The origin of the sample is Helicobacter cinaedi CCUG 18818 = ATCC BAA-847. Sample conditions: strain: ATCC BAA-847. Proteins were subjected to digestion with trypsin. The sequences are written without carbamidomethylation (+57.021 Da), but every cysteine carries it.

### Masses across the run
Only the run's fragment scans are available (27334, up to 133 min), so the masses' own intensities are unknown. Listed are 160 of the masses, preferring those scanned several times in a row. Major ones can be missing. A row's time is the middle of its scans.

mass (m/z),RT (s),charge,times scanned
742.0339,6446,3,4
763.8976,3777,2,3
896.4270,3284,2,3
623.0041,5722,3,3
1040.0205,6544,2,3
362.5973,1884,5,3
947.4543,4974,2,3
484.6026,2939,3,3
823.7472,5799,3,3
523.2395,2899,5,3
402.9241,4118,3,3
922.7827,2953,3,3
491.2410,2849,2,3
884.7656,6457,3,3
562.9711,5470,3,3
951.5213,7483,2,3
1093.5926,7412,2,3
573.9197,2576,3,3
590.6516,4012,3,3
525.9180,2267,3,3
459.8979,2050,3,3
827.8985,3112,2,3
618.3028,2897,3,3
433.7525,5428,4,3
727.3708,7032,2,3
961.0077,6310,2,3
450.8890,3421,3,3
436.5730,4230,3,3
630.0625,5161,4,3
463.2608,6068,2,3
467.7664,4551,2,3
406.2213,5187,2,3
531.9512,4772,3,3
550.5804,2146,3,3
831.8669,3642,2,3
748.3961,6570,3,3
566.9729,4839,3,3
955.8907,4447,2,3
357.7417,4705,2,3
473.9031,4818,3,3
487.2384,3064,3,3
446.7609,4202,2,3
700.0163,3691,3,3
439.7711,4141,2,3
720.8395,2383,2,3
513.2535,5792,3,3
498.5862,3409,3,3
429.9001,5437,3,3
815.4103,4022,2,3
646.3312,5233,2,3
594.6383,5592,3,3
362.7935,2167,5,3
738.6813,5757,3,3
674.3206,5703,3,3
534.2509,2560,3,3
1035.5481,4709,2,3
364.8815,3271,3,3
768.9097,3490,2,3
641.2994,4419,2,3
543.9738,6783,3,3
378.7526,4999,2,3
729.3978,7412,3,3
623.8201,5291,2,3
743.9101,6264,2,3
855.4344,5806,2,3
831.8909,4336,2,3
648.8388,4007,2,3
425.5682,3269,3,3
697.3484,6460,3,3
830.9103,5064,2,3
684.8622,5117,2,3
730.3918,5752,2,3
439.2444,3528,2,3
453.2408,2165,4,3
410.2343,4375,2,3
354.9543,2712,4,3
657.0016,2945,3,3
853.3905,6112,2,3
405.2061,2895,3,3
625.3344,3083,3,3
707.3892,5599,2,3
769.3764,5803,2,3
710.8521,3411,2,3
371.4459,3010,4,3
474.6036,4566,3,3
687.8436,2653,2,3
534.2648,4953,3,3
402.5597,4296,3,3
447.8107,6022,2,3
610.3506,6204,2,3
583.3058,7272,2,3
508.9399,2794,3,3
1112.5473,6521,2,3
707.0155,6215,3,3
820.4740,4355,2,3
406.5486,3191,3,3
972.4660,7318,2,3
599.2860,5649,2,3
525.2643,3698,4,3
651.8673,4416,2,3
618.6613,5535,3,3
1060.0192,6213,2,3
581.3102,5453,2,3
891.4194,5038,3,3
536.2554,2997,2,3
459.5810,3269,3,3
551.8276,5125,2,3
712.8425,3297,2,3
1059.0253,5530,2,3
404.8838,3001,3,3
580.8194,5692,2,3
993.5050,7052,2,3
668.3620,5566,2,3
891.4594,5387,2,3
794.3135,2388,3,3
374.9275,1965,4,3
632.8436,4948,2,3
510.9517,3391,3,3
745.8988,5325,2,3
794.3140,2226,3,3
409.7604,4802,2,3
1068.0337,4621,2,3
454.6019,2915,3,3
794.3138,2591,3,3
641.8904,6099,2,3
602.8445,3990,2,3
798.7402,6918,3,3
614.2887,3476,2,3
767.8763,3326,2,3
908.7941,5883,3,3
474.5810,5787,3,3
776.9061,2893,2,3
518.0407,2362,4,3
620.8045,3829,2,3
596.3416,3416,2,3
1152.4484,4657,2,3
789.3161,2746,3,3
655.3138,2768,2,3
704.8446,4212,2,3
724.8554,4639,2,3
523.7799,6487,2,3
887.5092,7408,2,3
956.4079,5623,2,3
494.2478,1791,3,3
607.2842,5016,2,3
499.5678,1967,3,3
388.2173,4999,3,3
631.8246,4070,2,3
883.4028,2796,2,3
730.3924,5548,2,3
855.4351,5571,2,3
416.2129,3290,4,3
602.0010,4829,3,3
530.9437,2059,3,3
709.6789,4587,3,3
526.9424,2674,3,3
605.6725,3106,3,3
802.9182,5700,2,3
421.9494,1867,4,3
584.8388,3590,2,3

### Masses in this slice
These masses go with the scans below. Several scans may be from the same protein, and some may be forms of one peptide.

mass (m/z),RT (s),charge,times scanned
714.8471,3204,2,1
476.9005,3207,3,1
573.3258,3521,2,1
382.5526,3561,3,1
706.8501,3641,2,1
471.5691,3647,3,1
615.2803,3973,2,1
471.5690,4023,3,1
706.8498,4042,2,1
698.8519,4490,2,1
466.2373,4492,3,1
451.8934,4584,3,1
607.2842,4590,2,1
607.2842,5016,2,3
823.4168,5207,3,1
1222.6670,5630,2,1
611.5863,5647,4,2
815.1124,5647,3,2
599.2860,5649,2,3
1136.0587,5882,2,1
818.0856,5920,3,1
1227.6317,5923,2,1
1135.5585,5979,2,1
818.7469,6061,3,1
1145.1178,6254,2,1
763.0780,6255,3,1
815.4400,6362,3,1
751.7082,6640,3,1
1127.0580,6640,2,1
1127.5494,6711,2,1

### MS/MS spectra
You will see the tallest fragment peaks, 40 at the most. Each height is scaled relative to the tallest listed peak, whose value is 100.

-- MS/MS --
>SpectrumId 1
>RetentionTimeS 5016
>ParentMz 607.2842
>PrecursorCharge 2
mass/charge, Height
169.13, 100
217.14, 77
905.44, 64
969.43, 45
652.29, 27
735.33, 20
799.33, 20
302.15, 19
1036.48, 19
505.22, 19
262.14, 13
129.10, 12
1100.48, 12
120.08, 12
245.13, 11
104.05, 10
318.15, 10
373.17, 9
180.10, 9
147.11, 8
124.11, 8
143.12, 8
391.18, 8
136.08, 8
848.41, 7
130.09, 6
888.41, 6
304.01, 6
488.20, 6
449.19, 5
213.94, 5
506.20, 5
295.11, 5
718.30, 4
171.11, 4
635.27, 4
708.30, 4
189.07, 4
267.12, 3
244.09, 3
Candidate: IMGLM(+15.99)FNEDK (very high, 99%)
Annotated peaks: 217.14 a2 | 905.44 y8-CH4SO | 969.43 y8 | 652.29 y5 | 735.33 y6-CH4SO | 799.33 y6 | 302.15 b3 | 1036.48 y9-CH4SO | 505.22 y4 | 262.14 y2 | 129.10 y1-H2O | 1100.48 y9 | 120.08 Imm-F | 245.13 b2 | 104.05 Imm-M | 318.15 int. GLM(+15.99) | 373.17 y3-H2O | 147.11 y1 | 143.12 int. GL-CO | 391.18 y3 | 130.09 y1-NH3 | 488.20 y4-NH3 | 449.19 int. MGLM(+15.99) | 295.11 int. M(+15.99)F | 171.11 int. GL | 635.27 y5-NH3 | 189.07 int. MG | 267.12 int. M(+15.99)F-CO | 244.09 int. NE

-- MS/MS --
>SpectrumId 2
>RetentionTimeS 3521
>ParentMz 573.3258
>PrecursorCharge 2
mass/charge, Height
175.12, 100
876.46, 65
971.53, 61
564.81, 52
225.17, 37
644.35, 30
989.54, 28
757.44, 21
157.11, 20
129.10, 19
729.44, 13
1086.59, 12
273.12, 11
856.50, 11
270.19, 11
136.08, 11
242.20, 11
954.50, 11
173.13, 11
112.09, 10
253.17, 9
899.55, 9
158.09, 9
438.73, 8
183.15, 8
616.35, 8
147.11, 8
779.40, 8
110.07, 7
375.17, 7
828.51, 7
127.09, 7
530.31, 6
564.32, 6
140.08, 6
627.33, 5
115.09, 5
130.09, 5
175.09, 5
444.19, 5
Candidate: RLPYNIVDR (very high, 99%)
Annotated peaks: 175.12 y1 | 876.46 y7 | 971.53 b8 | 564.81 p-NH3++ | 644.35 b5 | 989.54 y8 | 757.44 b6 | 157.11 y1-H2O | 729.44 a6 | 273.12 y2-NH3 | 856.50 b7 | 270.19 b2 | 136.08 Imm-Y | 242.20 a2 | 954.50 b8-NH3 | 112.09 Imm-R-NH3 | 253.17 b2-NH3 | 158.09 y1-NH3 | 438.73 y7++ | 616.35 y5 | 779.40 y6 | 375.17 int. PYN | 828.51 a7 | 530.31 b4 | 564.32 p-H2O++ | 627.33 b5-NH3

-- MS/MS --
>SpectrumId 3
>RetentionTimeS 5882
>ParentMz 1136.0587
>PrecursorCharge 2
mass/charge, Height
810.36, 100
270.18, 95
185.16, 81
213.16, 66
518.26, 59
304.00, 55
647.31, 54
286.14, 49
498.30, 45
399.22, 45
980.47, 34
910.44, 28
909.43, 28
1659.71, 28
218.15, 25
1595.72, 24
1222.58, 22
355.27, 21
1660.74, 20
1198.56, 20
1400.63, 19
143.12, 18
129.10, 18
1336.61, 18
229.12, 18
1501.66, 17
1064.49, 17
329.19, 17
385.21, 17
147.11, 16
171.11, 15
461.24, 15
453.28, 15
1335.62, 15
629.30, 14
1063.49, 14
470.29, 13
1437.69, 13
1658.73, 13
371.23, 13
Candidate: VIGIDLGTTNSAM(+15.99)AVYEGNEAK at M+2 (high, 95%)
Annotated peaks: 810.36 y7 | 270.18 b3 | 185.16 a2 | 213.16 b2 | 518.26 y5 | 647.31 y6 | 286.14 int. GID | 498.30 b5 | 399.22 int. IGID | 980.47 y9 | 910.44 y8 13C | 909.43 y8 | 218.15 y2 | 143.12 int. IG-CO | 129.10 y1-H2O | 229.12 int. ID | 329.19 y3-H2O | 147.11 y1 | 171.11 int. IG | 461.24 y4 | 1335.62 y13-CH4SO | 629.30 y6-H2O | 470.29 a5 | 1658.73 y16

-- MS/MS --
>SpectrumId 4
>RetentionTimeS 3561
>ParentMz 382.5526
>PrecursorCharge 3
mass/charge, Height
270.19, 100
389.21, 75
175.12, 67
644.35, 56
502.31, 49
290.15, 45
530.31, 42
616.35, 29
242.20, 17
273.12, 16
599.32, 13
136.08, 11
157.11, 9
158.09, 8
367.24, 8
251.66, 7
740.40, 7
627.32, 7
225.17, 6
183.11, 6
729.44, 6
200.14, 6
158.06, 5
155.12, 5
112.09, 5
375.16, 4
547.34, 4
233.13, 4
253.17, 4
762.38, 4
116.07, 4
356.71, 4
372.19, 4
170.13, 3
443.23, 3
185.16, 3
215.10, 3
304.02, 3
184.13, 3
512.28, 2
Same neutral mass as scan 2, in a different charge state. The peaks in common include that scan's b2, b4, b5 and y1.
Candidate: RLPYNIVDR (very high, 99%)
Annotated peaks: 270.19 b2 | 389.21 y3 | 175.12 y1 | 644.35 b5 | 290.15 y2 | 530.31 b4 | 242.20 a2 | 273.12 y2-NH3 | 599.32 y5-NH3 | 136.08 Imm-Y | 157.11 y1-H2O | 158.09 y1-NH3 | 367.24 b3 | 740.40 b6-NH3 | 627.32 b5-NH3 | 112.09 Imm-R-NH3 | 375.16 int. PYN | 253.17 b2-NH3 | 762.38 y6-NH3 | 372.19 y3-NH3 | 215.10 int. VD | 184.13 b3++

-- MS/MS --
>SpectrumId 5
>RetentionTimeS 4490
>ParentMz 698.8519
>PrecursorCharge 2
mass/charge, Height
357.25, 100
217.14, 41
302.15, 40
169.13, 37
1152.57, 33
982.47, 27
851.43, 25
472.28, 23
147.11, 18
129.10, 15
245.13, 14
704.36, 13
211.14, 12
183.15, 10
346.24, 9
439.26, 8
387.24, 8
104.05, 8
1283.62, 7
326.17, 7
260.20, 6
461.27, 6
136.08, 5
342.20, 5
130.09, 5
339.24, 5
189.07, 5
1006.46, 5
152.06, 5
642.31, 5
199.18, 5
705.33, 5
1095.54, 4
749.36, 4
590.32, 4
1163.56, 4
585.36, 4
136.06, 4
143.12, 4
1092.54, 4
Compared with scan 1, this peptide measures about 183.14 Da heavier. Shared peaks include that scan's b2, b3 and y1. Moved by the same mass: that scan's y6 to 982.47 (y8 here), y8 to 1152.57 (y10 here), y9 to 1283.62 (y11 here).
Candidate: IMGLMFNEDKAK (very high, 99%)
Annotated peaks: 217.14 a2 | 302.15 b3 | 1152.57 y10 | 982.47 y8 | 851.43 y7 | 147.11 y1 | 129.10 y1-H2O | 245.13 b2 | 704.36 y6 | 346.24 y3 | 104.05 Imm-M | 1283.62 y11 | 461.27 y4 | 130.09 y1-NH3 | 189.07 int. MG | 642.31 y11++ | 1095.54 y9 | 590.32 y5

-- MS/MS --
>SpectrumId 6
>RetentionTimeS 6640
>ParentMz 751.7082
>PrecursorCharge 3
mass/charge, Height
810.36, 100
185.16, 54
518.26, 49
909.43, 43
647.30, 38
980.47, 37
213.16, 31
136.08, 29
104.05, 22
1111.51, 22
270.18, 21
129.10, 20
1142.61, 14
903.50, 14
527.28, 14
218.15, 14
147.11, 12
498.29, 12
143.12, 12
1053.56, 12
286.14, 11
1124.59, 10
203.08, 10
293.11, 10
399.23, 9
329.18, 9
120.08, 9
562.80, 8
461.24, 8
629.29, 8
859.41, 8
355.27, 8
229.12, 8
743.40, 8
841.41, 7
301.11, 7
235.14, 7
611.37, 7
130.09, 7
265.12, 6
Candidate: VIGIDLGTTNSAMAVYEGNEAK (very high, 99%)
Annotated peaks: 810.36 y7 | 185.16 a2 | 518.26 y5 | 909.43 y8 | 647.30 y6 | 980.47 y9 | 213.16 b2 | 136.08 Imm-Y | 104.05 Imm-M | 1111.51 y10 | 270.18 b3 | 129.10 y1-H2O | 1142.61 b12 | 218.15 y2 | 147.11 y1 | 498.29 b5 | 1053.56 b11-H2O | 286.14 int. GID | 1124.59 b12-H2O | 203.08 int. AM | 293.11 int. YE | 399.23 int. IGID | 329.18 y3-H2O | 629.29 y6-H2O | 229.12 int. ID | 301.11 int. EGN | 611.37 b6 | 130.09 y1-NH3 | 265.12 int. YE-CO

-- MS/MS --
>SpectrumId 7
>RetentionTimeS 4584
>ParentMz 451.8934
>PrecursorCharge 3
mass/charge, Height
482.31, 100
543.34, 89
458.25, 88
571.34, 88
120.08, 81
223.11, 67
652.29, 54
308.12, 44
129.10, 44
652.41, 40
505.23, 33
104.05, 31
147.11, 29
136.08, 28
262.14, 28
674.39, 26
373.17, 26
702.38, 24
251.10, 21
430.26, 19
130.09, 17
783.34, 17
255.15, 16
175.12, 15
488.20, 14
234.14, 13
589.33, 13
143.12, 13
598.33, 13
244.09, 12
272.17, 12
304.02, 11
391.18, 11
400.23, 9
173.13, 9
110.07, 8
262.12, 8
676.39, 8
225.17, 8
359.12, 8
Compared with scan 1, this peptide measures about 140.10 Da heavier. Shared peaks include that scan's y1, y2, y3, y4 and y5.
Candidate: RIMGLMFNEDK (very high, 99%)
Annotated peaks: 543.34 a5 | 458.25 b4 | 571.34 b5 | 120.08 Imm-F | 652.29 y5 | 129.10 y1-H2O | 505.23 y4 | 104.05 Imm-M | 147.11 y1 | 262.14 y2 | 674.39 a6 | 373.17 y3-H2O | 702.38 b6 | 430.26 a4 | 130.09 y1-NH3 | 783.34 y6 | 488.20 y4-NH3 | 244.09 int. NE | 391.18 y3 | 262.12 int. FN | 359.12 int. NED

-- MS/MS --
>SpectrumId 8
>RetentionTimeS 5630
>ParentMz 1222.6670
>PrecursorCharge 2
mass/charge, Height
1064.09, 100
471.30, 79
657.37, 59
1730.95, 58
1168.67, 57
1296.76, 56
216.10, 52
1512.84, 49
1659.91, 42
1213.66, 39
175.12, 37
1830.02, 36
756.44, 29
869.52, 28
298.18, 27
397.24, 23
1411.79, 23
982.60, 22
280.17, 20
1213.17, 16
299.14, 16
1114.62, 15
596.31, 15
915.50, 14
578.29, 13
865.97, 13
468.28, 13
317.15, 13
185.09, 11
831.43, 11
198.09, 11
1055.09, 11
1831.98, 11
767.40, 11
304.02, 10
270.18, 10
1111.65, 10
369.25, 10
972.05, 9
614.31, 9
Candidate: NTTPSIVAFTDKGEILVGEPAKR at M+1 (very high, 99%)
Annotated peaks: 1064.09 y20++ | 471.30 y4 | 657.37 y6 | 1730.95 y16 | 1168.67 y11 | 1296.76 y12 | 216.10 b2 | 1512.84 y14 | 1659.91 y15 | 1213.66 p-NH3++ | 175.12 y1 | 1830.02 y17 | 756.44 y7 | 869.52 y8 | 298.18 int. PSI | 397.24 int. PSIV | 1411.79 y13 | 982.60 y9 | 280.17 int. PSI-H2O | 299.14 b3-H2O | 1114.62 y21++ | 596.31 b6-H2O | 915.50 y17++ | 865.97 y16++ | 468.28 int. PSIVA | 317.15 b3 | 185.09 int. PS | 198.09 b2-H2O | 1055.09 y20-H2O++ | 767.40 b8-NH3 | 270.18 int. LVG | 1111.65 y10 | 972.05 y18++ | 614.31 b6

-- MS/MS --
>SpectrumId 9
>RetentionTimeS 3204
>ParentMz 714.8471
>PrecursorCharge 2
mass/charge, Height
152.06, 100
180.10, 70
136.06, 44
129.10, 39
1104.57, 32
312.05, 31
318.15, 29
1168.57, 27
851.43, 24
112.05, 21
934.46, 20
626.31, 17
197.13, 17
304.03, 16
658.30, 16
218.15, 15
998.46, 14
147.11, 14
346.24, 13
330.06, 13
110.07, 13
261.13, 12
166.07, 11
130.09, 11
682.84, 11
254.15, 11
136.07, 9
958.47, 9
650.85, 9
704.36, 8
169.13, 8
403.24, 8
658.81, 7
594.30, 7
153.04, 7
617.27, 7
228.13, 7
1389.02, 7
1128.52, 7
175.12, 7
Against scan 5, this peptide measures about 31.99 Da heavier. Recurring here: that scan's y1, y3, y6 and y7. Shifted by that mass, divided by the ion's charge: scan 5's y11++ to 658.30.
Candidate: IM(+15.99)GLM(+15.99)FNEDKAK (very high, 99%)
Annotated peaks: 129.10 y1-H2O | 1104.57 y10-CH4SO | 318.15 b3 | 1168.57 y10 | 851.43 y7 | 934.46 y8-CH4SO | 626.31 y11-CH4SO++ | 197.13 b2-CH4SO | 658.30 y11++ | 218.15 y2 | 998.46 y8 | 147.11 y1 | 346.24 y3 | 261.13 b2 | 130.09 y1-NH3 | 682.84 p-CH4SO++ | 254.15 b3-CH4SO | 704.36 y6

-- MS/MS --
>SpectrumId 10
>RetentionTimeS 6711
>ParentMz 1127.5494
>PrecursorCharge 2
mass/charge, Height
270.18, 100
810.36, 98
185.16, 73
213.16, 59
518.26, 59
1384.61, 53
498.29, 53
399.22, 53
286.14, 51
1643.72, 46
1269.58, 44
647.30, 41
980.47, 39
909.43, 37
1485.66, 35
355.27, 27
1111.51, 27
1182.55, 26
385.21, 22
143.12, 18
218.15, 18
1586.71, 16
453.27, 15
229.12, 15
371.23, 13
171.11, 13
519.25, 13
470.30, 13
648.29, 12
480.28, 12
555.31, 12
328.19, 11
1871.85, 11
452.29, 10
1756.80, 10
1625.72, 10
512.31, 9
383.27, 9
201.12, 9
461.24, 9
Against scan 6, this peptide measures about 0.98 Da heavier. Shared peaks include scan 6's b5, y2, y5, y6, y7, y8, y9 and y10.
Candidate: VIGIDLGTTN(+0.98)SAMAVYEGNEAK (very high, 99%)
Annotated peaks: 270.18 b3 | 810.36 y7 | 185.16 a2 | 213.16 b2 | 518.26 y5 | 1384.61 y13 | 498.29 b5 | 399.22 int. IGID | 286.14 int. GID | 1643.72 y16 | 1269.58 y12 | 647.30 y6 | 980.47 y9 | 909.43 y8 | 1485.66 y14 | 355.27 a4 | 1111.51 y10 | 1182.55 y11 | 143.12 int. IG-CO | 218.15 y2 | 1586.71 y15 | 229.12 int. ID | 171.11 int. IG | 470.30 a5 | 480.28 b5-H2O | 1756.80 y17 | 1625.72 y16-H2O | 383.27 b4 | 201.12 y2-NH3 | 461.24 y4

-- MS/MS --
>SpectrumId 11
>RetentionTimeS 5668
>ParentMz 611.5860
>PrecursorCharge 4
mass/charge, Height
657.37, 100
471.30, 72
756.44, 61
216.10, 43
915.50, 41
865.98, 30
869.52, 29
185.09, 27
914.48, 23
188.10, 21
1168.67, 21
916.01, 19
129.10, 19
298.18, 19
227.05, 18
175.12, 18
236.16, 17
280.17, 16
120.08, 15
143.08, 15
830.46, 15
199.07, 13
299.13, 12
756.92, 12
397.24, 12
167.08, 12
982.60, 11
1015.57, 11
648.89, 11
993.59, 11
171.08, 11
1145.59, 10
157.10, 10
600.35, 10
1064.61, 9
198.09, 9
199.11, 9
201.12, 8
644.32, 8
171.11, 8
Candidate: NTTPSIVAFTDKGEILVGEPAKR (very high, 99%)
Annotated peaks: 657.37 y6 | 471.30 y4 | 756.44 y7 | 216.10 b2 | 865.98 y16++ | 869.52 y8 | 185.09 int. PS | 188.10 a2 | 1168.67 y11 | 129.10 int. VG-CO | 298.18 int. PSI | 175.12 y1 | 236.16 y4++ | 280.17 int. PSI-H2O | 120.08 Imm-F | 830.46 y15++ | 199.07 b2-NH3 | 299.13 b3-H2O | 756.92 y14++ | 397.24 int. PSIV | 167.08 int. PS-H2O | 982.60 y9 | 1015.57 y19++ | 648.89 y12++ | 157.10 int. VG | 600.35 y5 | 198.09 b2-H2O | 199.11 int. TP | 201.12 int. SI | 171.11 int. VA

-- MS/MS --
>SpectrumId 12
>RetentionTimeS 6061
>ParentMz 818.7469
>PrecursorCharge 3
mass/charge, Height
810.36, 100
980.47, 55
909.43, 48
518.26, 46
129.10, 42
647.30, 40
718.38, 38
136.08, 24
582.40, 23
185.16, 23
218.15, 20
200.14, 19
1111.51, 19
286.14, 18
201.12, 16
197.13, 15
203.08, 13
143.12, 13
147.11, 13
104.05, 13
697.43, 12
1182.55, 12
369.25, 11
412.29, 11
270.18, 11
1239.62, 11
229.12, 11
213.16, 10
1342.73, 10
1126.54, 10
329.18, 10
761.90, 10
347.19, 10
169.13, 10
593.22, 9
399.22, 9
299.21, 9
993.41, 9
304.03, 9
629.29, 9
Candidate: AKVIGIDLGTTN(+0.98)SAMAVYEGNEAK at M+1 (high, 90%)
Annotated peaks: 810.36 y7 | 980.47 y9 | 909.43 y8 | 518.26 y5 | 129.10 y1-H2O | 647.30 y6 | 136.08 Imm-Y | 582.40 b6 | 185.16 int. VI-CO | 218.15 y2 | 200.14 b2 | 1111.51 y10 | 286.14 int. GID | 201.12 y2-NH3 | 203.08 int. AM | 147.11 y1 | 104.05 Imm-M | 697.43 b7 | 1182.55 y11 | 412.29 b4 | 270.18 int. VIG | 229.12 int. ID | 213.16 int. VI | 1342.73 b14 | 329.18 y3-H2O | 347.19 y3 | 399.22 int. IGID | 299.21 b3 | 629.29 y6-H2O

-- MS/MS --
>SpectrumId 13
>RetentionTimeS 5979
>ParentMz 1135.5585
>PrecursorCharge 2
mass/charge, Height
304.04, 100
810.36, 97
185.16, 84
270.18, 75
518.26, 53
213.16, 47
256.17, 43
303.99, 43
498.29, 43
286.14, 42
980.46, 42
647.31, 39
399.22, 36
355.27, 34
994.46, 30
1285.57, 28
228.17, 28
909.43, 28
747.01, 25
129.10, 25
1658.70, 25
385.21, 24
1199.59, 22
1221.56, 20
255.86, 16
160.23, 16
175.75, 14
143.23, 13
Candidate: VIGIDLGTTNSAM(+15.99)AVYEGNEAK at M+1 (high, 90%)
Annotated peaks: 810.36 y7 | 185.16 a2 | 270.18 b3 | 518.26 y5 | 213.16 b2 | 498.29 b5 | 286.14 int. GID | 980.46 y9 | 647.31 y6 | 399.22 int. IGID | 1285.57 y12 | 909.43 y8 | 129.10 y1-H2O | 1658.70 y16 | 1221.56 y12-CH4SO

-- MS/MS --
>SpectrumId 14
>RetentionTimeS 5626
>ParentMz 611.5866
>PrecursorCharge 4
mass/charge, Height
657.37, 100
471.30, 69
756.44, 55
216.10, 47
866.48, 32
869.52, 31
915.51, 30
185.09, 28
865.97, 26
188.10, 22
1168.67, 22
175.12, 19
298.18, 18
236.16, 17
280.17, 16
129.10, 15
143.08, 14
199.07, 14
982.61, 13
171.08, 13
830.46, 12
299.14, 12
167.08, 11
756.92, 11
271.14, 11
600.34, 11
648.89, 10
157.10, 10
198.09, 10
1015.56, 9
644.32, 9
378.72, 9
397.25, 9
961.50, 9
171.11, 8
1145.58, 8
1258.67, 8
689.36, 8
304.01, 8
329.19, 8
Same precursor as scan 11. Recurring here: scan 11's y8, y9, y11, y12++, y14++, y15++, y16++ and y19++.
Candidate: NTTPSIVAFTDKGEILVGEPAKR (very high, 99%)
Annotated peaks: 657.37 y6 | 471.30 y4 | 756.44 y7 | 216.10 b2 | 866.48 y16++ 13C | 869.52 y8 | 915.51 y17++ | 185.09 int. PS | 865.97 y16++ | 188.10 a2 | 1168.67 y11 | 175.12 y1 | 298.18 int. PSI | 236.16 y4++ | 280.17 int. PSI-H2O | 129.10 int. VG-CO | 199.07 b2-NH3 | 982.61 y9 | 830.46 y15++ | 299.14 b3-H2O | 167.08 int. PS-H2O | 756.92 y14++ | 600.34 y5 | 648.89 y12++ | 157.10 int. VG | 198.09 b2-H2O | 1015.56 y19++ | 378.72 y7++ | 397.25 int. PSIV | 171.11 int. VA | 329.19 y6++

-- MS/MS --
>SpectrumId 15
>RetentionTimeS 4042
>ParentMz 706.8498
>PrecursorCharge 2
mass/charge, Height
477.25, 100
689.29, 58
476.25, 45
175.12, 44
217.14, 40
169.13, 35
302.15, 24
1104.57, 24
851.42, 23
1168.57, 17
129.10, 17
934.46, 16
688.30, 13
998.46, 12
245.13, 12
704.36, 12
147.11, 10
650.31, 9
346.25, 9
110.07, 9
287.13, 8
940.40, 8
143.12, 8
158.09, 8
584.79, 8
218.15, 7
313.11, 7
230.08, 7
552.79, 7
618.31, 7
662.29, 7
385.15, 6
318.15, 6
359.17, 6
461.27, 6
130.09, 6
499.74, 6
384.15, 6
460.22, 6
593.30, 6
Compared with scan 9, this peptide measures about 15.99 Da lighter. Recurring here: that scan's y1, y2, y3, y6, y7, y8 and y10. Shifted by that mass, divided by the ion's charge: scan 9's b2 to 245.13, b3 to 302.15, y11++ to 650.31.
Candidate: IMGLM(+15.99)FNEDKAK (very high, 99%)
Annotated peaks: 217.14 a2 | 302.15 b3 | 1104.57 y10-CH4SO | 851.42 y7 | 1168.57 y10 | 129.10 y1-H2O | 934.46 y8-CH4SO | 998.46 y8 | 245.13 b2 | 704.36 y6 | 147.11 y1 | 650.31 y11++ | 346.25 y3 | 584.79 y10++ | 218.15 y2 | 552.79 y10-CH4SO++ | 618.31 y11-CH4SO++ | 318.15 int. GLM(+15.99) | 461.27 y4 | 130.09 y1-NH3 | 499.74 y8++

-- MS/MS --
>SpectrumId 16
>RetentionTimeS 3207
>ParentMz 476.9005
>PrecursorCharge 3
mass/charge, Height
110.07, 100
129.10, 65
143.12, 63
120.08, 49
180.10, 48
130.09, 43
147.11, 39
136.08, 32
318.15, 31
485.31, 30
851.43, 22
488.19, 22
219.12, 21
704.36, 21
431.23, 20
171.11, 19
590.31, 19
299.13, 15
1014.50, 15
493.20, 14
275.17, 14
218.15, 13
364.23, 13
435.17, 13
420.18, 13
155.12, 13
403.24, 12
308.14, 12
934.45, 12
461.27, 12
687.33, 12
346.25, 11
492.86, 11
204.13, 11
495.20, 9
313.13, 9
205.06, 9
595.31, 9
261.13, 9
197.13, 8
The same neutral mass as scan 9, at another charge and at about the same time. Recurring here: scan 9's b2, b3, y1, y2, y3, y6 and y7.
Candidate: IM(+15.99)GLM(+15.99)FNEDKAK (very high, 99%)
Annotated peaks: 129.10 y1-H2O | 120.08 Imm-F | 130.09 y1-NH3 | 147.11 y1 | 318.15 b3 | 851.43 y7 | 704.36 y6 | 431.23 b4 | 590.31 y5 | 218.15 y2 | 403.24 a4 | 461.27 y4 | 687.33 y6-NH3 | 346.25 y3 | 261.13 b2 | 197.13 b2-CH4SO

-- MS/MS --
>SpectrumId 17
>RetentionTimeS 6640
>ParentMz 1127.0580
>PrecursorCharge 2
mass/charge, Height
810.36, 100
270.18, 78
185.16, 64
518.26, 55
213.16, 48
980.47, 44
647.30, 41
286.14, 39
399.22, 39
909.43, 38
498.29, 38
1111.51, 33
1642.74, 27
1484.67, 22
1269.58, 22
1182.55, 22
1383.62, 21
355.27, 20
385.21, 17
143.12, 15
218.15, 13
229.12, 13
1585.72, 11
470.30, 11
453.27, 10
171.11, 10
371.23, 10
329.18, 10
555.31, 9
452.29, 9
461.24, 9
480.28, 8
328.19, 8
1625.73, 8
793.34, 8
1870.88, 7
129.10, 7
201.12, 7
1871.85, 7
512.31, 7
The same neutral mass as scan 6, at another charge and at about the same time. Shared peaks include scan 6's b5, y2, y5, y6, y7, y8, y9 and y10.
Candidate: VIGIDLGTTNSAMAVYEGNEAK (very high, 99%)
Annotated peaks: 810.36 y7 | 270.18 b3 | 185.16 a2 | 518.26 y5 | 213.16 b2 | 980.47 y9 | 647.30 y6 | 286.14 int. GID | 399.22 int. IGID | 909.43 y8 | 498.29 b5 | 1111.51 y10 | 1642.74 y16 | 1484.67 y14 | 1269.58 y12 | 1182.55 y11 | 1383.62 y13 | 143.12 int. IG-CO | 218.15 y2 | 229.12 int. ID | 1585.72 y15 | 470.30 a5 | 171.11 int. IG | 329.18 y3-H2O | 461.24 y4 | 480.28 b5-H2O | 793.34 y7-NH3 | 129.10 y1-H2O | 201.12 y2-NH3

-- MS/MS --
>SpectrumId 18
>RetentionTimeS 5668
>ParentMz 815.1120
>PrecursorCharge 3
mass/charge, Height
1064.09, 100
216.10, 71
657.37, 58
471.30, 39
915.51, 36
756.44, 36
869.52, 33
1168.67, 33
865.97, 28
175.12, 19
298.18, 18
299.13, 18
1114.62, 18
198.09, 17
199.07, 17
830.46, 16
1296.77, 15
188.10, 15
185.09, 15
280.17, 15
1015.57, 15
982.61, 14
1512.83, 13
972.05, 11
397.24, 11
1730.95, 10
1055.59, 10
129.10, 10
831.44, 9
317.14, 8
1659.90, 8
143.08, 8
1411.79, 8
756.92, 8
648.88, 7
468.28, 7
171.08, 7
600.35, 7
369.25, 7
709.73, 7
The same neutral mass as scan 11, in a different charge state and at about the same time. Shared peaks include scan 11's y8, y9, y11, y12++, y14++, y15++, y16++ and y19++.
Candidate: NTTPSIVAFTDKGEILVGEPAKR (very high, 99%)
Annotated peaks: 1064.09 y20++ | 216.10 b2 | 657.37 y6 | 471.30 y4 | 915.51 y17++ | 756.44 y7 | 869.52 y8 | 1168.67 y11 | 865.97 y16++ | 175.12 y1 | 298.18 int. PSI | 299.13 b3-H2O | 1114.62 y21++ | 198.09 b2-H2O | 199.07 b2-NH3 | 830.46 y15++ | 1296.77 y12 | 188.10 a2 | 185.09 int. PS | 280.17 int. PSI-H2O | 1015.57 y19++ | 982.61 y9 | 1512.83 y14 | 972.05 y18++ | 397.24 int. PSIV | 1730.95 y16 | 1055.59 y20-NH3++ | 317.14 b3 | 1659.90 y15 | 1411.79 y13 | 756.92 y14++ | 648.88 y12++ | 468.28 int. PSIVA | 600.35 y5 | 709.73 y20+++

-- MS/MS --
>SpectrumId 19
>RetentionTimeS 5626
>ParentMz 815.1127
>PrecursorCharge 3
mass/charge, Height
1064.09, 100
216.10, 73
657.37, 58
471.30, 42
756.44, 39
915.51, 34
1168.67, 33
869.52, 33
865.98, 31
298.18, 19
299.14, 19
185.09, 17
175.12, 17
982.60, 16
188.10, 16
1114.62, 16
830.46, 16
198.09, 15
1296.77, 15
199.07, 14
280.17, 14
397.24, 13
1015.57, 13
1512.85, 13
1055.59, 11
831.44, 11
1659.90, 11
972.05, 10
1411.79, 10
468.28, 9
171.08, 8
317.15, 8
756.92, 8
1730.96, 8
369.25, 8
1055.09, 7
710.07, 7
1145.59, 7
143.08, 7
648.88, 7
The same neutral mass as scan 14, at another charge and at about the same time. Shared peaks include scan 14's y9, y11, y12++, y14++, y15++, y16++, y17++ and y19++.
Candidate: NTTPSIVAFTDKGEILVGEPAKR (very high, 99%)
Annotated peaks: 1064.09 y20++ | 216.10 b2 | 657.37 y6 | 471.30 y4 | 756.44 y7 | 915.51 y17++ | 1168.67 y11 | 869.52 y8 | 865.98 y16++ | 298.18 int. PSI | 299.14 b3-H2O | 185.09 int. PS | 175.12 y1 | 982.60 y9 | 188.10 a2 | 1114.62 y21++ | 830.46 y15++ | 198.09 b2-H2O | 1296.77 y12 | 199.07 b2-NH3 | 280.17 int. PSI-H2O | 397.24 int. PSIV | 1015.57 y19++ | 1512.85 y14 | 1055.59 y20-NH3++ | 1659.90 y15 | 972.05 y18++ | 1411.79 y13 | 468.28 int. PSIVA | 317.15 b3 | 756.92 y14++ | 1730.96 y16 | 1055.09 y20-H2O++ | 648.88 y12++

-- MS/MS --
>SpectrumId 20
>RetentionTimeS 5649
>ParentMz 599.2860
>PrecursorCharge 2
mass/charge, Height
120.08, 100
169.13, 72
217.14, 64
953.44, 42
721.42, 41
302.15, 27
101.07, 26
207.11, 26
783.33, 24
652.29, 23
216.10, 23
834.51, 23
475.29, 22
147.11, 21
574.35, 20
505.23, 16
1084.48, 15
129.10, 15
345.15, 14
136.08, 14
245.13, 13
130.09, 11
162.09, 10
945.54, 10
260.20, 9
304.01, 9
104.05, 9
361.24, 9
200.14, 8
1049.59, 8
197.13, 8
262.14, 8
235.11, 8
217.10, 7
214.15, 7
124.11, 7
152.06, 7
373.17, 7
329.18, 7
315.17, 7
Against scan 1, this peptide measures about 16.00 Da lighter. Recurring here: that scan's b2, b3, y1, y2, y4 and y5. Shifted by that mass: that scan's y6 to 783.33, y8 to 953.44, y9 to 1084.48.
Candidate: IMGLMFNEDK (very high, 99%)
Annotated peaks: 120.08 Imm-F | 217.14 a2 | 953.44 y8 | 302.15 b3 | 783.33 y6 | 652.29 y5 | 147.11 y1 | 505.23 y4 | 1084.48 y9 | 129.10 y1-H2O | 245.13 b2 | 130.09 y1-NH3 | 104.05 Imm-M | 262.14 y2 | 373.17 y3-H2O
Likely interfering peptide: FSQLFVNTLK (2+), giving 235.11 b2 | 260.20 y2 | 361.24 y3 | 475.29 y4 | 574.35 y5 | 721.42 y6 | 834.51 y7

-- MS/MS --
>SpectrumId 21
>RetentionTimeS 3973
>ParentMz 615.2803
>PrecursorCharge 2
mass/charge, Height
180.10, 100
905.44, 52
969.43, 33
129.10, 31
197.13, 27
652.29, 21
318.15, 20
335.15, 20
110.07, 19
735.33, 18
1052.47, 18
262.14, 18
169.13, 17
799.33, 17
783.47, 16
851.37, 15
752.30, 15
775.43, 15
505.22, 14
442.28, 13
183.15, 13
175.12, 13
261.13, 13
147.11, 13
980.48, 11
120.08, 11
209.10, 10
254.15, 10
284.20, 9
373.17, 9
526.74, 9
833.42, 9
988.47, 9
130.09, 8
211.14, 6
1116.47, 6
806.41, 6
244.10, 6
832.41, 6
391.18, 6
Against scan 1, this peptide measures about 15.99 Da heavier. The peaks in common include that scan's y1, y2, y3, y4, y5, y6 and y8. Moved by the same mass: that scan's b2 to 261.13, b3 to 318.15, y9 to 1116.47.
Candidate: IM(+15.99)GLM(+15.99)FNEDK (very high, 99%)
Annotated peaks: 905.44 y8-CH4SO | 969.43 y8 | 129.10 y1-H2O | 197.13 b2-CH4SO | 652.29 y5 | 318.15 b3 | 735.33 y6-CH4SO | 1052.47 y9-CH4SO | 262.14 y2 | 799.33 y6 | 505.22 y4 | 261.13 b2 | 147.11 y1 | 120.08 Imm-F | 254.15 b3-CH4SO | 373.17 y3-H2O | 130.09 y1-NH3 | 1116.47 y9 | 391.18 y3

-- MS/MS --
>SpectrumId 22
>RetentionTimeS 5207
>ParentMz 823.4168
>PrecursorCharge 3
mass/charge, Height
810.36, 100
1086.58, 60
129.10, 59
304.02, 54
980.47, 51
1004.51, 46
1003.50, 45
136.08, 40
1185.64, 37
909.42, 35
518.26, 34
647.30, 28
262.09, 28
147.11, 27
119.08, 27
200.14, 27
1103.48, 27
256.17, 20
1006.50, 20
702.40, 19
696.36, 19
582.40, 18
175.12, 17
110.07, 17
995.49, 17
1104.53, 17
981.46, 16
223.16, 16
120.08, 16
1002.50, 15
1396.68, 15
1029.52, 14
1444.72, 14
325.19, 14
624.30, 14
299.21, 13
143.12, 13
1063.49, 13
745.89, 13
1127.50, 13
Compared with scan 6, the neutral mass is about 215.13 Da heavier. The peaks in common include scan 6's y1, y5, y6, y7, y8 and y9.
Candidate: AKVIGIDLGTTNSAM(+15.99)AVYEGNEAK (high, 90%)
Annotated peaks: 810.36 y7 | 129.10 y1-H2O | 980.47 y9 | 1004.51 b20++ | 136.08 Imm-Y | 909.42 y8 | 518.26 y5 | 647.30 y6 | 147.11 y1 | 200.14 b2 | 582.40 b6 | 995.49 b20-H2O++ | 299.21 b3 | 1127.50 y10

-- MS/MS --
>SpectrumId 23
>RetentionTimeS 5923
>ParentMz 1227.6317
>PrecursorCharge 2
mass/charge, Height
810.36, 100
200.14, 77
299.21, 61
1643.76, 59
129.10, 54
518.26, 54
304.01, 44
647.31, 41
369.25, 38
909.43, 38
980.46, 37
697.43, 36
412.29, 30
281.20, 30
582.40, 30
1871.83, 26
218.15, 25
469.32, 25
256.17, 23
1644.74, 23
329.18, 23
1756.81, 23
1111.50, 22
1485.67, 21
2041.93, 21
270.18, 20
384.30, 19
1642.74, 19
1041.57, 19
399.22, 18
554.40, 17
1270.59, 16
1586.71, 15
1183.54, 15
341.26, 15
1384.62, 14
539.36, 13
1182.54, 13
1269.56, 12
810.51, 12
Candidate: AKVIGIDLGTTN(+0.98)SAMAVYEGNEAK at M+1 (moderate, 80%); alternatively AKVIGIDLGTTNSAMAVYEGNEAK at M+2 (very low, 10%)
Annotated peaks for the leading candidate: 810.36 y7 | 200.14 b2 | 299.21 b3 | 129.10 y1-H2O | 518.26 y5 | 647.31 y6 | 909.43 y8 | 980.46 y9 | 697.43 b7 | 412.29 b4 | 281.20 b3-H2O | 582.40 b6 | 1871.83 y18 | 218.15 y2 | 469.32 b5 | 329.18 y3-H2O | 1756.81 y17 | 1111.50 y10 | 1485.67 y14 | 2041.93 y20 | 270.18 int. VIG | 384.30 a4 | 399.22 int. IGID | 554.40 a6 | 1586.71 y15 | 1183.54 y11 13C | 341.26 int. KVI | 1384.62 y13 | 1182.54 y11 | 1269.56 y12 | 810.51 b8

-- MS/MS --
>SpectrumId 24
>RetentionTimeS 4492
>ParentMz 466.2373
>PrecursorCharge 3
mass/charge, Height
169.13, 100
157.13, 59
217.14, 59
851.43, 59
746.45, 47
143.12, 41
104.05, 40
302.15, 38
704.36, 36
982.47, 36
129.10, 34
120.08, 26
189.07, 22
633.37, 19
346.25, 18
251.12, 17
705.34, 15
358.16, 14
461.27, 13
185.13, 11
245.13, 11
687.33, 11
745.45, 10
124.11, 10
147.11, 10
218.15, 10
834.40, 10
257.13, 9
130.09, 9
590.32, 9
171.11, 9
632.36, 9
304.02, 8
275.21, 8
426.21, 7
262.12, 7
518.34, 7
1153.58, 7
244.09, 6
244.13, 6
Same neutral mass as scan 5, in a different charge state and at about the same time. Recurring here: scan 5's b3, y1, y3, y4, y5, y6, y7 and y8.
Candidate: IMGLMFNEDKAK (very high, 99%)
Annotated peaks: 217.14 a2 | 851.43 y7 | 143.12 int. GL-CO | 104.05 Imm-M | 302.15 b3 | 704.36 y6 | 982.47 y8 | 129.10 y1-H2O | 120.08 Imm-F | 189.07 int. MG | 346.25 y3 | 461.27 y4 | 245.13 b2 | 687.33 y6-NH3 | 147.11 y1 | 218.15 y2 | 834.40 y7-NH3 | 130.09 y1-NH3 | 590.32 y5 | 171.11 int. GL | 426.21 y7++ | 262.12 int. FN | 244.09 int. NE | 244.13 int. DK

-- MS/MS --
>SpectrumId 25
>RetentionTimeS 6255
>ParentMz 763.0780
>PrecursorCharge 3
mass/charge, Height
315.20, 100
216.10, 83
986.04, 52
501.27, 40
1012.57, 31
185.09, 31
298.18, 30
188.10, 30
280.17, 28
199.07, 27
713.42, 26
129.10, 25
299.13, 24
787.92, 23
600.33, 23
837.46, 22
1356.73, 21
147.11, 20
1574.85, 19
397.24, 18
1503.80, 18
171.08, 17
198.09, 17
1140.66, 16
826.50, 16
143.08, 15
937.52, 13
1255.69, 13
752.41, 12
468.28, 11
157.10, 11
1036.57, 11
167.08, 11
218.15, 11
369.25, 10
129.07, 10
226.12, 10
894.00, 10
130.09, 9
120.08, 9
Compared with scan 18, the neutral mass is about 156.10 Da lighter. The peaks in common include that scan's b2. Shifted by that mass: scan 18's y4 to 315.20 (y3 here), y6 to 501.27 (y5 here), y7 to 600.33 (y6 here), y8 to 713.42 (y7 here), y9 to 826.50 (y8 here).
Candidate: NTTPSIVAFTDKGEILVGEPAK (very high, 99%)
Annotated peaks: 315.20 y3 | 216.10 b2 | 986.04 y19++ | 501.27 y5 | 1012.57 y10 | 185.09 int. PS | 298.18 y3-NH3 | 188.10 a2 | 199.07 b2-NH3 | 713.42 y7 | 129.10 y1-H2O | 299.13 b3-H2O | 787.92 y15++ | 600.33 y6 | 837.46 y16++ | 1356.73 y13 | 147.11 y1 | 1574.85 y15 | 397.24 int. PSIV | 1503.80 y14 | 198.09 b2-H2O | 1140.66 y11 | 826.50 y8 | 937.52 y18++ | 1255.69 y12 | 752.41 y14++ | 468.28 int. PSIVA | 157.10 int. VG | 1036.57 y20++ | 167.08 int. PS-H2O | 218.15 y2 | 894.00 y17++ | 130.09 y1-NH3 | 120.08 Imm-F

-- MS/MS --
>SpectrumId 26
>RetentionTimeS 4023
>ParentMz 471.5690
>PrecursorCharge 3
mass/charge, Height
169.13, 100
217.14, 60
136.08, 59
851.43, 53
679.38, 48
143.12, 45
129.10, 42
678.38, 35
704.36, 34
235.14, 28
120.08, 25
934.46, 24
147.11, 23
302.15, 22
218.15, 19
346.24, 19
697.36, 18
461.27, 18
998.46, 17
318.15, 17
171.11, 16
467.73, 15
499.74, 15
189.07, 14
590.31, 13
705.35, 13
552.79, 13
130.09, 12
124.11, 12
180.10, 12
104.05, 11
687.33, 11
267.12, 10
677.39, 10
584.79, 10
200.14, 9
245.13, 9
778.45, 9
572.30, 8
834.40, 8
The same neutral mass as scan 15, in a different charge state and at about the same time. Recurring here: scan 15's y2, y3, y4, y6, y7, y8, y8++ and y10++.
Candidate: IMGLM(+15.99)FNEDKAK (very high, 99%)
Annotated peaks: 217.14 a2 | 851.43 y7 | 143.12 int. GL-CO | 129.10 y1-H2O | 704.36 y6 | 120.08 Imm-F | 934.46 y8-CH4SO | 147.11 y1 | 302.15 b3 | 218.15 y2 | 346.24 y3 | 461.27 y4 | 998.46 y8 | 318.15 int. GLM(+15.99) | 171.11 int. GL | 467.73 y8-CH4SO++ | 499.74 y8++ | 189.07 int. MG | 590.31 y5 | 552.79 y10-CH4SO++ | 130.09 y1-NH3 | 104.05 Imm-M | 687.33 y6-NH3 | 584.79 y10++ | 200.14 y2-H2O | 245.13 b2 | 572.30 y5-H2O | 834.40 y7-NH3

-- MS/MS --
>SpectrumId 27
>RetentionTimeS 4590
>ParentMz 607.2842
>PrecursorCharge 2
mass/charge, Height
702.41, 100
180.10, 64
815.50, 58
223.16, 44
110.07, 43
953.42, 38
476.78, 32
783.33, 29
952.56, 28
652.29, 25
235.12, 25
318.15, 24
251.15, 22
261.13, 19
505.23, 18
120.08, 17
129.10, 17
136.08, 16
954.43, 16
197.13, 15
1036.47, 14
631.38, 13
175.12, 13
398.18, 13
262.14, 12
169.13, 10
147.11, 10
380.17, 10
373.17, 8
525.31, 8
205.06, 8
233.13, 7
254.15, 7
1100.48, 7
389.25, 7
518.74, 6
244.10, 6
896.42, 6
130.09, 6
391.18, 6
Same precursor as scan 1, but 7 min earlier. A modification may sit on another residue here, which would move the fragments between the two sites. Recurring here: that scan's y1, y2, y3, y4, y5 and y9.
Candidate: IM(+15.99)GLMFNEDK (very high, 99%)
Annotated peaks: 783.33 y6 | 652.29 y5 | 318.15 b3 | 261.13 b2 | 505.23 y4 | 120.08 Imm-F | 129.10 y1-H2O | 197.13 b2-CH4SO | 1036.47 y9-CH4SO | 262.14 y2 | 147.11 y1 | 373.17 y3-H2O | 233.13 a2 | 254.15 b3-CH4SO | 1100.48 y9 | 896.42 y7 | 130.09 y1-NH3 | 391.18 y3

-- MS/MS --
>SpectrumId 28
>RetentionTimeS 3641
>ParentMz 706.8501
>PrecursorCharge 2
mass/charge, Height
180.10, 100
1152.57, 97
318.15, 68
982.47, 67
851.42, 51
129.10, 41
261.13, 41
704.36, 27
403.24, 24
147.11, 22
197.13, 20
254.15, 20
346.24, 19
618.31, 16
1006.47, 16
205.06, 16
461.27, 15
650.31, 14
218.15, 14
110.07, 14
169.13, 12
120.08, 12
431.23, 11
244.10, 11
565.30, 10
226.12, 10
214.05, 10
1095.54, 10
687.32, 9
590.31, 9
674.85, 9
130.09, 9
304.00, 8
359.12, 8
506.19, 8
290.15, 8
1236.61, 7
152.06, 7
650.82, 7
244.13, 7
The same neutral mass as scan 26, at another charge, but 6 min earlier. A modification may sit on another residue here, which would move the fragments between the two sites. Shared peaks include scan 26's y1, y2, y3, y4, y5, y6 and y7.
Candidate: IM(+15.99)GLMFNEDKAK (very high, 99%)
Annotated peaks: 1152.57 y10 | 318.15 b3 | 982.47 y8 | 851.42 y7 | 129.10 y1-H2O | 261.13 b2 | 704.36 y6 | 403.24 a4 | 147.11 y1 | 197.13 b2-CH4SO | 254.15 b3-CH4SO | 346.24 y3 | 618.31 y11-CH4SO++ | 205.06 int. M(+15.99)G | 461.27 y4 | 650.31 y11++ | 218.15 y2 | 120.08 Imm-F | 431.23 b4 | 1095.54 y9 | 590.31 y5 | 674.85 p-CH4SO++ | 130.09 y1-NH3 | 359.12 int. NED | 506.19 int. FNED | 290.15 a3 | 244.13 int. DK

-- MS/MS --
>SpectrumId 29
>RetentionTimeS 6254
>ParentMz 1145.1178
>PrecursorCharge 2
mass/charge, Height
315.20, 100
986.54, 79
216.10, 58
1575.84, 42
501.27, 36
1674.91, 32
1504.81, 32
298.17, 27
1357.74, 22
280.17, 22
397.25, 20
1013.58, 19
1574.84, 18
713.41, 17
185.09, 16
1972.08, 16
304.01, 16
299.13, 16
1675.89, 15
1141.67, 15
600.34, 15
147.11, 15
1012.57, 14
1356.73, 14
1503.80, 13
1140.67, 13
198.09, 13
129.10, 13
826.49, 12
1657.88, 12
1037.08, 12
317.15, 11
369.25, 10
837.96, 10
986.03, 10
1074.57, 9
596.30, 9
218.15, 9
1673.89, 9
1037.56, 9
Candidate: NTTPSIVAFTDKGEILVGEPAK at M+2 (very high, 99%)
Annotated peaks: 315.20 y3 | 216.10 b2 | 1575.84 y15 13C | 501.27 y5 | 1504.81 y14 13C | 298.17 y3-NH3 | 1357.74 y13 13C | 397.25 int. PSIV | 1013.58 y10 13C | 1574.84 y15 | 713.41 y7 | 185.09 int. PS | 299.13 b3-H2O | 1141.67 y11 13C | 600.34 y6 | 147.11 y1 | 1012.57 y10 | 1356.73 y13 | 1503.80 y14 | 1140.67 y11 | 198.09 b2-H2O | 129.10 y1-H2O | 826.49 y8 | 317.15 b3 | 986.03 y19++ | 596.30 b6-H2O | 218.15 y2 | 1673.89 y16

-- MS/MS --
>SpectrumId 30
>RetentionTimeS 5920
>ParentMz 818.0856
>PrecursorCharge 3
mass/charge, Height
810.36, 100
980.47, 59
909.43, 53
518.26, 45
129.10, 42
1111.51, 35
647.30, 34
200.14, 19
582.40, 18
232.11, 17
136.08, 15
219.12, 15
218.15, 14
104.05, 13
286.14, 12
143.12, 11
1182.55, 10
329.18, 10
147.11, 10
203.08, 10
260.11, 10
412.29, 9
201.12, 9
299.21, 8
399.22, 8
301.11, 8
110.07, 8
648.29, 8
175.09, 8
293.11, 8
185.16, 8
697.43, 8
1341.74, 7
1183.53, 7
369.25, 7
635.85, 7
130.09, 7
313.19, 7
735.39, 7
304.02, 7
Relative to scan 22, this peptide measures about 15.99 Da lighter. The peaks in common include scan 22's b3, b6, y1, y5, y6, y7, y8 and y9. Shifted by that mass: scan 22's y10 to 1111.51.
Candidate: AKVIGIDLGTTNSAMAVYEGNEAK (very high, 99%)
Annotated peaks: 810.36 y7 | 980.47 y9 | 909.43 y8 | 518.26 y5 | 129.10 y1-H2O | 1111.51 y10 | 647.30 y6 | 200.14 b2 | 582.40 b6 | 136.08 Imm-Y | 218.15 y2 | 104.05 Imm-M | 286.14 int. GID | 1182.55 y11 | 329.18 y3-H2O | 147.11 y1 | 203.08 int. AM | 412.29 b4 | 201.12 y2-NH3 | 299.21 b3 | 399.22 int. IGID | 301.11 int. EGN | 175.09 int. AM-CO | 293.11 int. YE | 697.43 b7 | 1341.74 b14 | 635.85 b13++ | 130.09 y1-NH3

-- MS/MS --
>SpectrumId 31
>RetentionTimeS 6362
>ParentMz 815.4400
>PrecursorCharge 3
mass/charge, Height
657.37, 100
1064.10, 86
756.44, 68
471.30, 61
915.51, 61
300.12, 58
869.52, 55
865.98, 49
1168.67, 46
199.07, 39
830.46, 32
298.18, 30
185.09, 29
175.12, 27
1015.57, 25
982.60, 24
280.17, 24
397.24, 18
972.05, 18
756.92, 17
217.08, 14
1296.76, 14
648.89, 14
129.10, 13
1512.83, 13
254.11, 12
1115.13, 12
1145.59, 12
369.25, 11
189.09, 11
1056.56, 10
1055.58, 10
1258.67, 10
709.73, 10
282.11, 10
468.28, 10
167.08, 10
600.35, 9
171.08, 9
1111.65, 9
Against scan 14, the neutral mass is about 0.98 Da heavier. The peaks in common include scan 14's y9, y11, y12++, y14++, y15++, y16++, y17++ and y19++. Shifted by that mass: scan 14's b2 to 217.08.
Candidate: N(+0.98)TTPSIVAFTDKGEILVGEPAKR (high, 95%)
Annotated peaks: 657.37 y6 | 1064.10 y20++ | 756.44 y7 | 471.30 y4 | 915.51 y17++ | 300.12 b3-H2O | 869.52 y8 | 865.98 y16++ | 1168.67 y11 | 199.07 b2-H2O | 830.46 y15++ | 298.18 int. PSI | 185.09 int. PS | 175.12 y1 | 1015.57 y19++ | 982.60 y9 | 280.17 int. PSI-H2O | 397.24 int. PSIV | 972.05 y18++ | 756.92 y14++ | 217.08 b2 | 1296.76 y12 | 648.89 y12++ | 1512.83 y14 | 189.09 a2 | 1055.58 y20-NH3++ | 709.73 y20+++ | 468.28 int. PSIVA | 167.08 int. PS-H2O | 600.35 y5 | 1111.65 y10

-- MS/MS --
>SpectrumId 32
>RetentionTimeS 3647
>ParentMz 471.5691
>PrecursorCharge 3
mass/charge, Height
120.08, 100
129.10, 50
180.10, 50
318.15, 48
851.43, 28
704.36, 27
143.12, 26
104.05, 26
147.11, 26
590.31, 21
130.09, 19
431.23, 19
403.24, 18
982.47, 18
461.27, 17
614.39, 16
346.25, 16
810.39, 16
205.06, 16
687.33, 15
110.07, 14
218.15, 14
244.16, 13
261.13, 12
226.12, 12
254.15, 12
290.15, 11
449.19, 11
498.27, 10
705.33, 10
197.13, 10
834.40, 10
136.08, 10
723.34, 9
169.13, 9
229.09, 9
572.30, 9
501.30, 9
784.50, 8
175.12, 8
Same neutral mass as scan 28, in a different charge state and at about the same time. Recurring here: that scan's y1, y2, y3, y4, y5, y6, y7 and y8.
Candidate: IM(+15.99)GLMFNEDKAK (very high, 99%)
Annotated peaks: 120.08 Imm-F | 129.10 y1-H2O | 318.15 b3 | 851.43 y7 | 704.36 y6 | 104.05 Imm-M | 147.11 y1 | 590.31 y5 | 130.09 y1-NH3 | 431.23 b4 | 403.24 a4 | 982.47 y8 | 461.27 y4 | 346.25 y3 | 205.06 int. M(+15.99)G | 687.33 y6-NH3 | 218.15 y2 | 261.13 b2 | 254.15 b3-CH4SO | 290.15 a3 | 449.19 int. M(+15.99)GLM | 498.27 b5-CH4SO | 197.13 b2-CH4SO | 834.40 y7-NH3 | 572.30 y5-H2O

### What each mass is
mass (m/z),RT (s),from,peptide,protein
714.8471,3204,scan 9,IM(+15.99)GLM(+15.99)FNEDKAK,dnaK
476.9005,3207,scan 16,IM(+15.99)GLM(+15.99)FNEDKAK,dnaK
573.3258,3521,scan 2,RLPYNIVDR,dnaK
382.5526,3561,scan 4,RLPYNIVDR,dnaK
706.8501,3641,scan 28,IM(+15.99)GLMFNEDKAK,dnaK
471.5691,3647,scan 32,IM(+15.99)GLMFNEDKAK,dnaK
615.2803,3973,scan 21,IM(+15.99)GLM(+15.99)FNEDK,dnaK
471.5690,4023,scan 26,IMGLM(+15.99)FNEDKAK,dnaK
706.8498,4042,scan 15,IMGLM(+15.99)FNEDKAK,dnaK
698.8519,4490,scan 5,IMGLMFNEDKAK,dnaK
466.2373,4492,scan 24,IMGLMFNEDKAK,dnaK
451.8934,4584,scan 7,RIMGLMFNEDK,dnaK
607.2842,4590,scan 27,IM(+15.99)GLMFNEDK,dnaK
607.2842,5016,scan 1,IMGLM(+15.99)FNEDK,dnaK
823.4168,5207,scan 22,AKVIGIDLGTTNSAM(+15.99)AVYEGNEAK,dnaK
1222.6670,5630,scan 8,NTTPSIVAFTDKGEILVGEPAKR at M+1,dnaK
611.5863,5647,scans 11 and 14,NTTPSIVAFTDKGEILVGEPAKR,dnaK
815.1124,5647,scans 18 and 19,NTTPSIVAFTDKGEILVGEPAKR,dnaK
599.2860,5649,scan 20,IMGLMFNEDK,dnaK
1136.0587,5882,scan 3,VIGIDLGTTNSAM(+15.99)AVYEGNEAK at M+2,dnaK
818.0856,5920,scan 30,AKVIGIDLGTTNSAMAVYEGNEAK,dnaK
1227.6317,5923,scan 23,AKVIGIDLGTTN(+0.98)SAMAVYEGNEAK at M+1 (uncertain),dnaK
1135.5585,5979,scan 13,VIGIDLGTTNSAM(+15.99)AVYEGNEAK at M+1,dnaK
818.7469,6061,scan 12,AKVIGIDLGTTN(+0.98)SAMAVYEGNEAK at M+1,dnaK
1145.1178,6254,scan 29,NTTPSIVAFTDKGEILVGEPAK at M+2,dnaK
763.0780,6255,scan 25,NTTPSIVAFTDKGEILVGEPAK,dnaK
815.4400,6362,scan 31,N(+0.98)TTPSIVAFTDKGEILVGEPAKR,dnaK
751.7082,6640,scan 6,VIGIDLGTTNSAMAVYEGNEAK,dnaK
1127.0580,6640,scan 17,VIGIDLGTTNSAMAVYEGNEAK,dnaK
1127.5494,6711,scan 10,VIGIDLGTTN(+0.98)SAMAVYEGNEAK,dnaK

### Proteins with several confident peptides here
- Scans 1, 2, 3, 4, 5, 6, 7, 8, 9, 10, 11, 12, 13, 14, 15, 16, 17, 18, 19, 20, 21, 22, 23, 24, 25, 26, 27, 28, 29, 30, 31 and 32: 8 peptides of Chaperone protein DnaK (dnaK, A0AAI8MM49). These scans cover residues 2-25, 34-56, 71-83 and 88-96 of its 625 residues.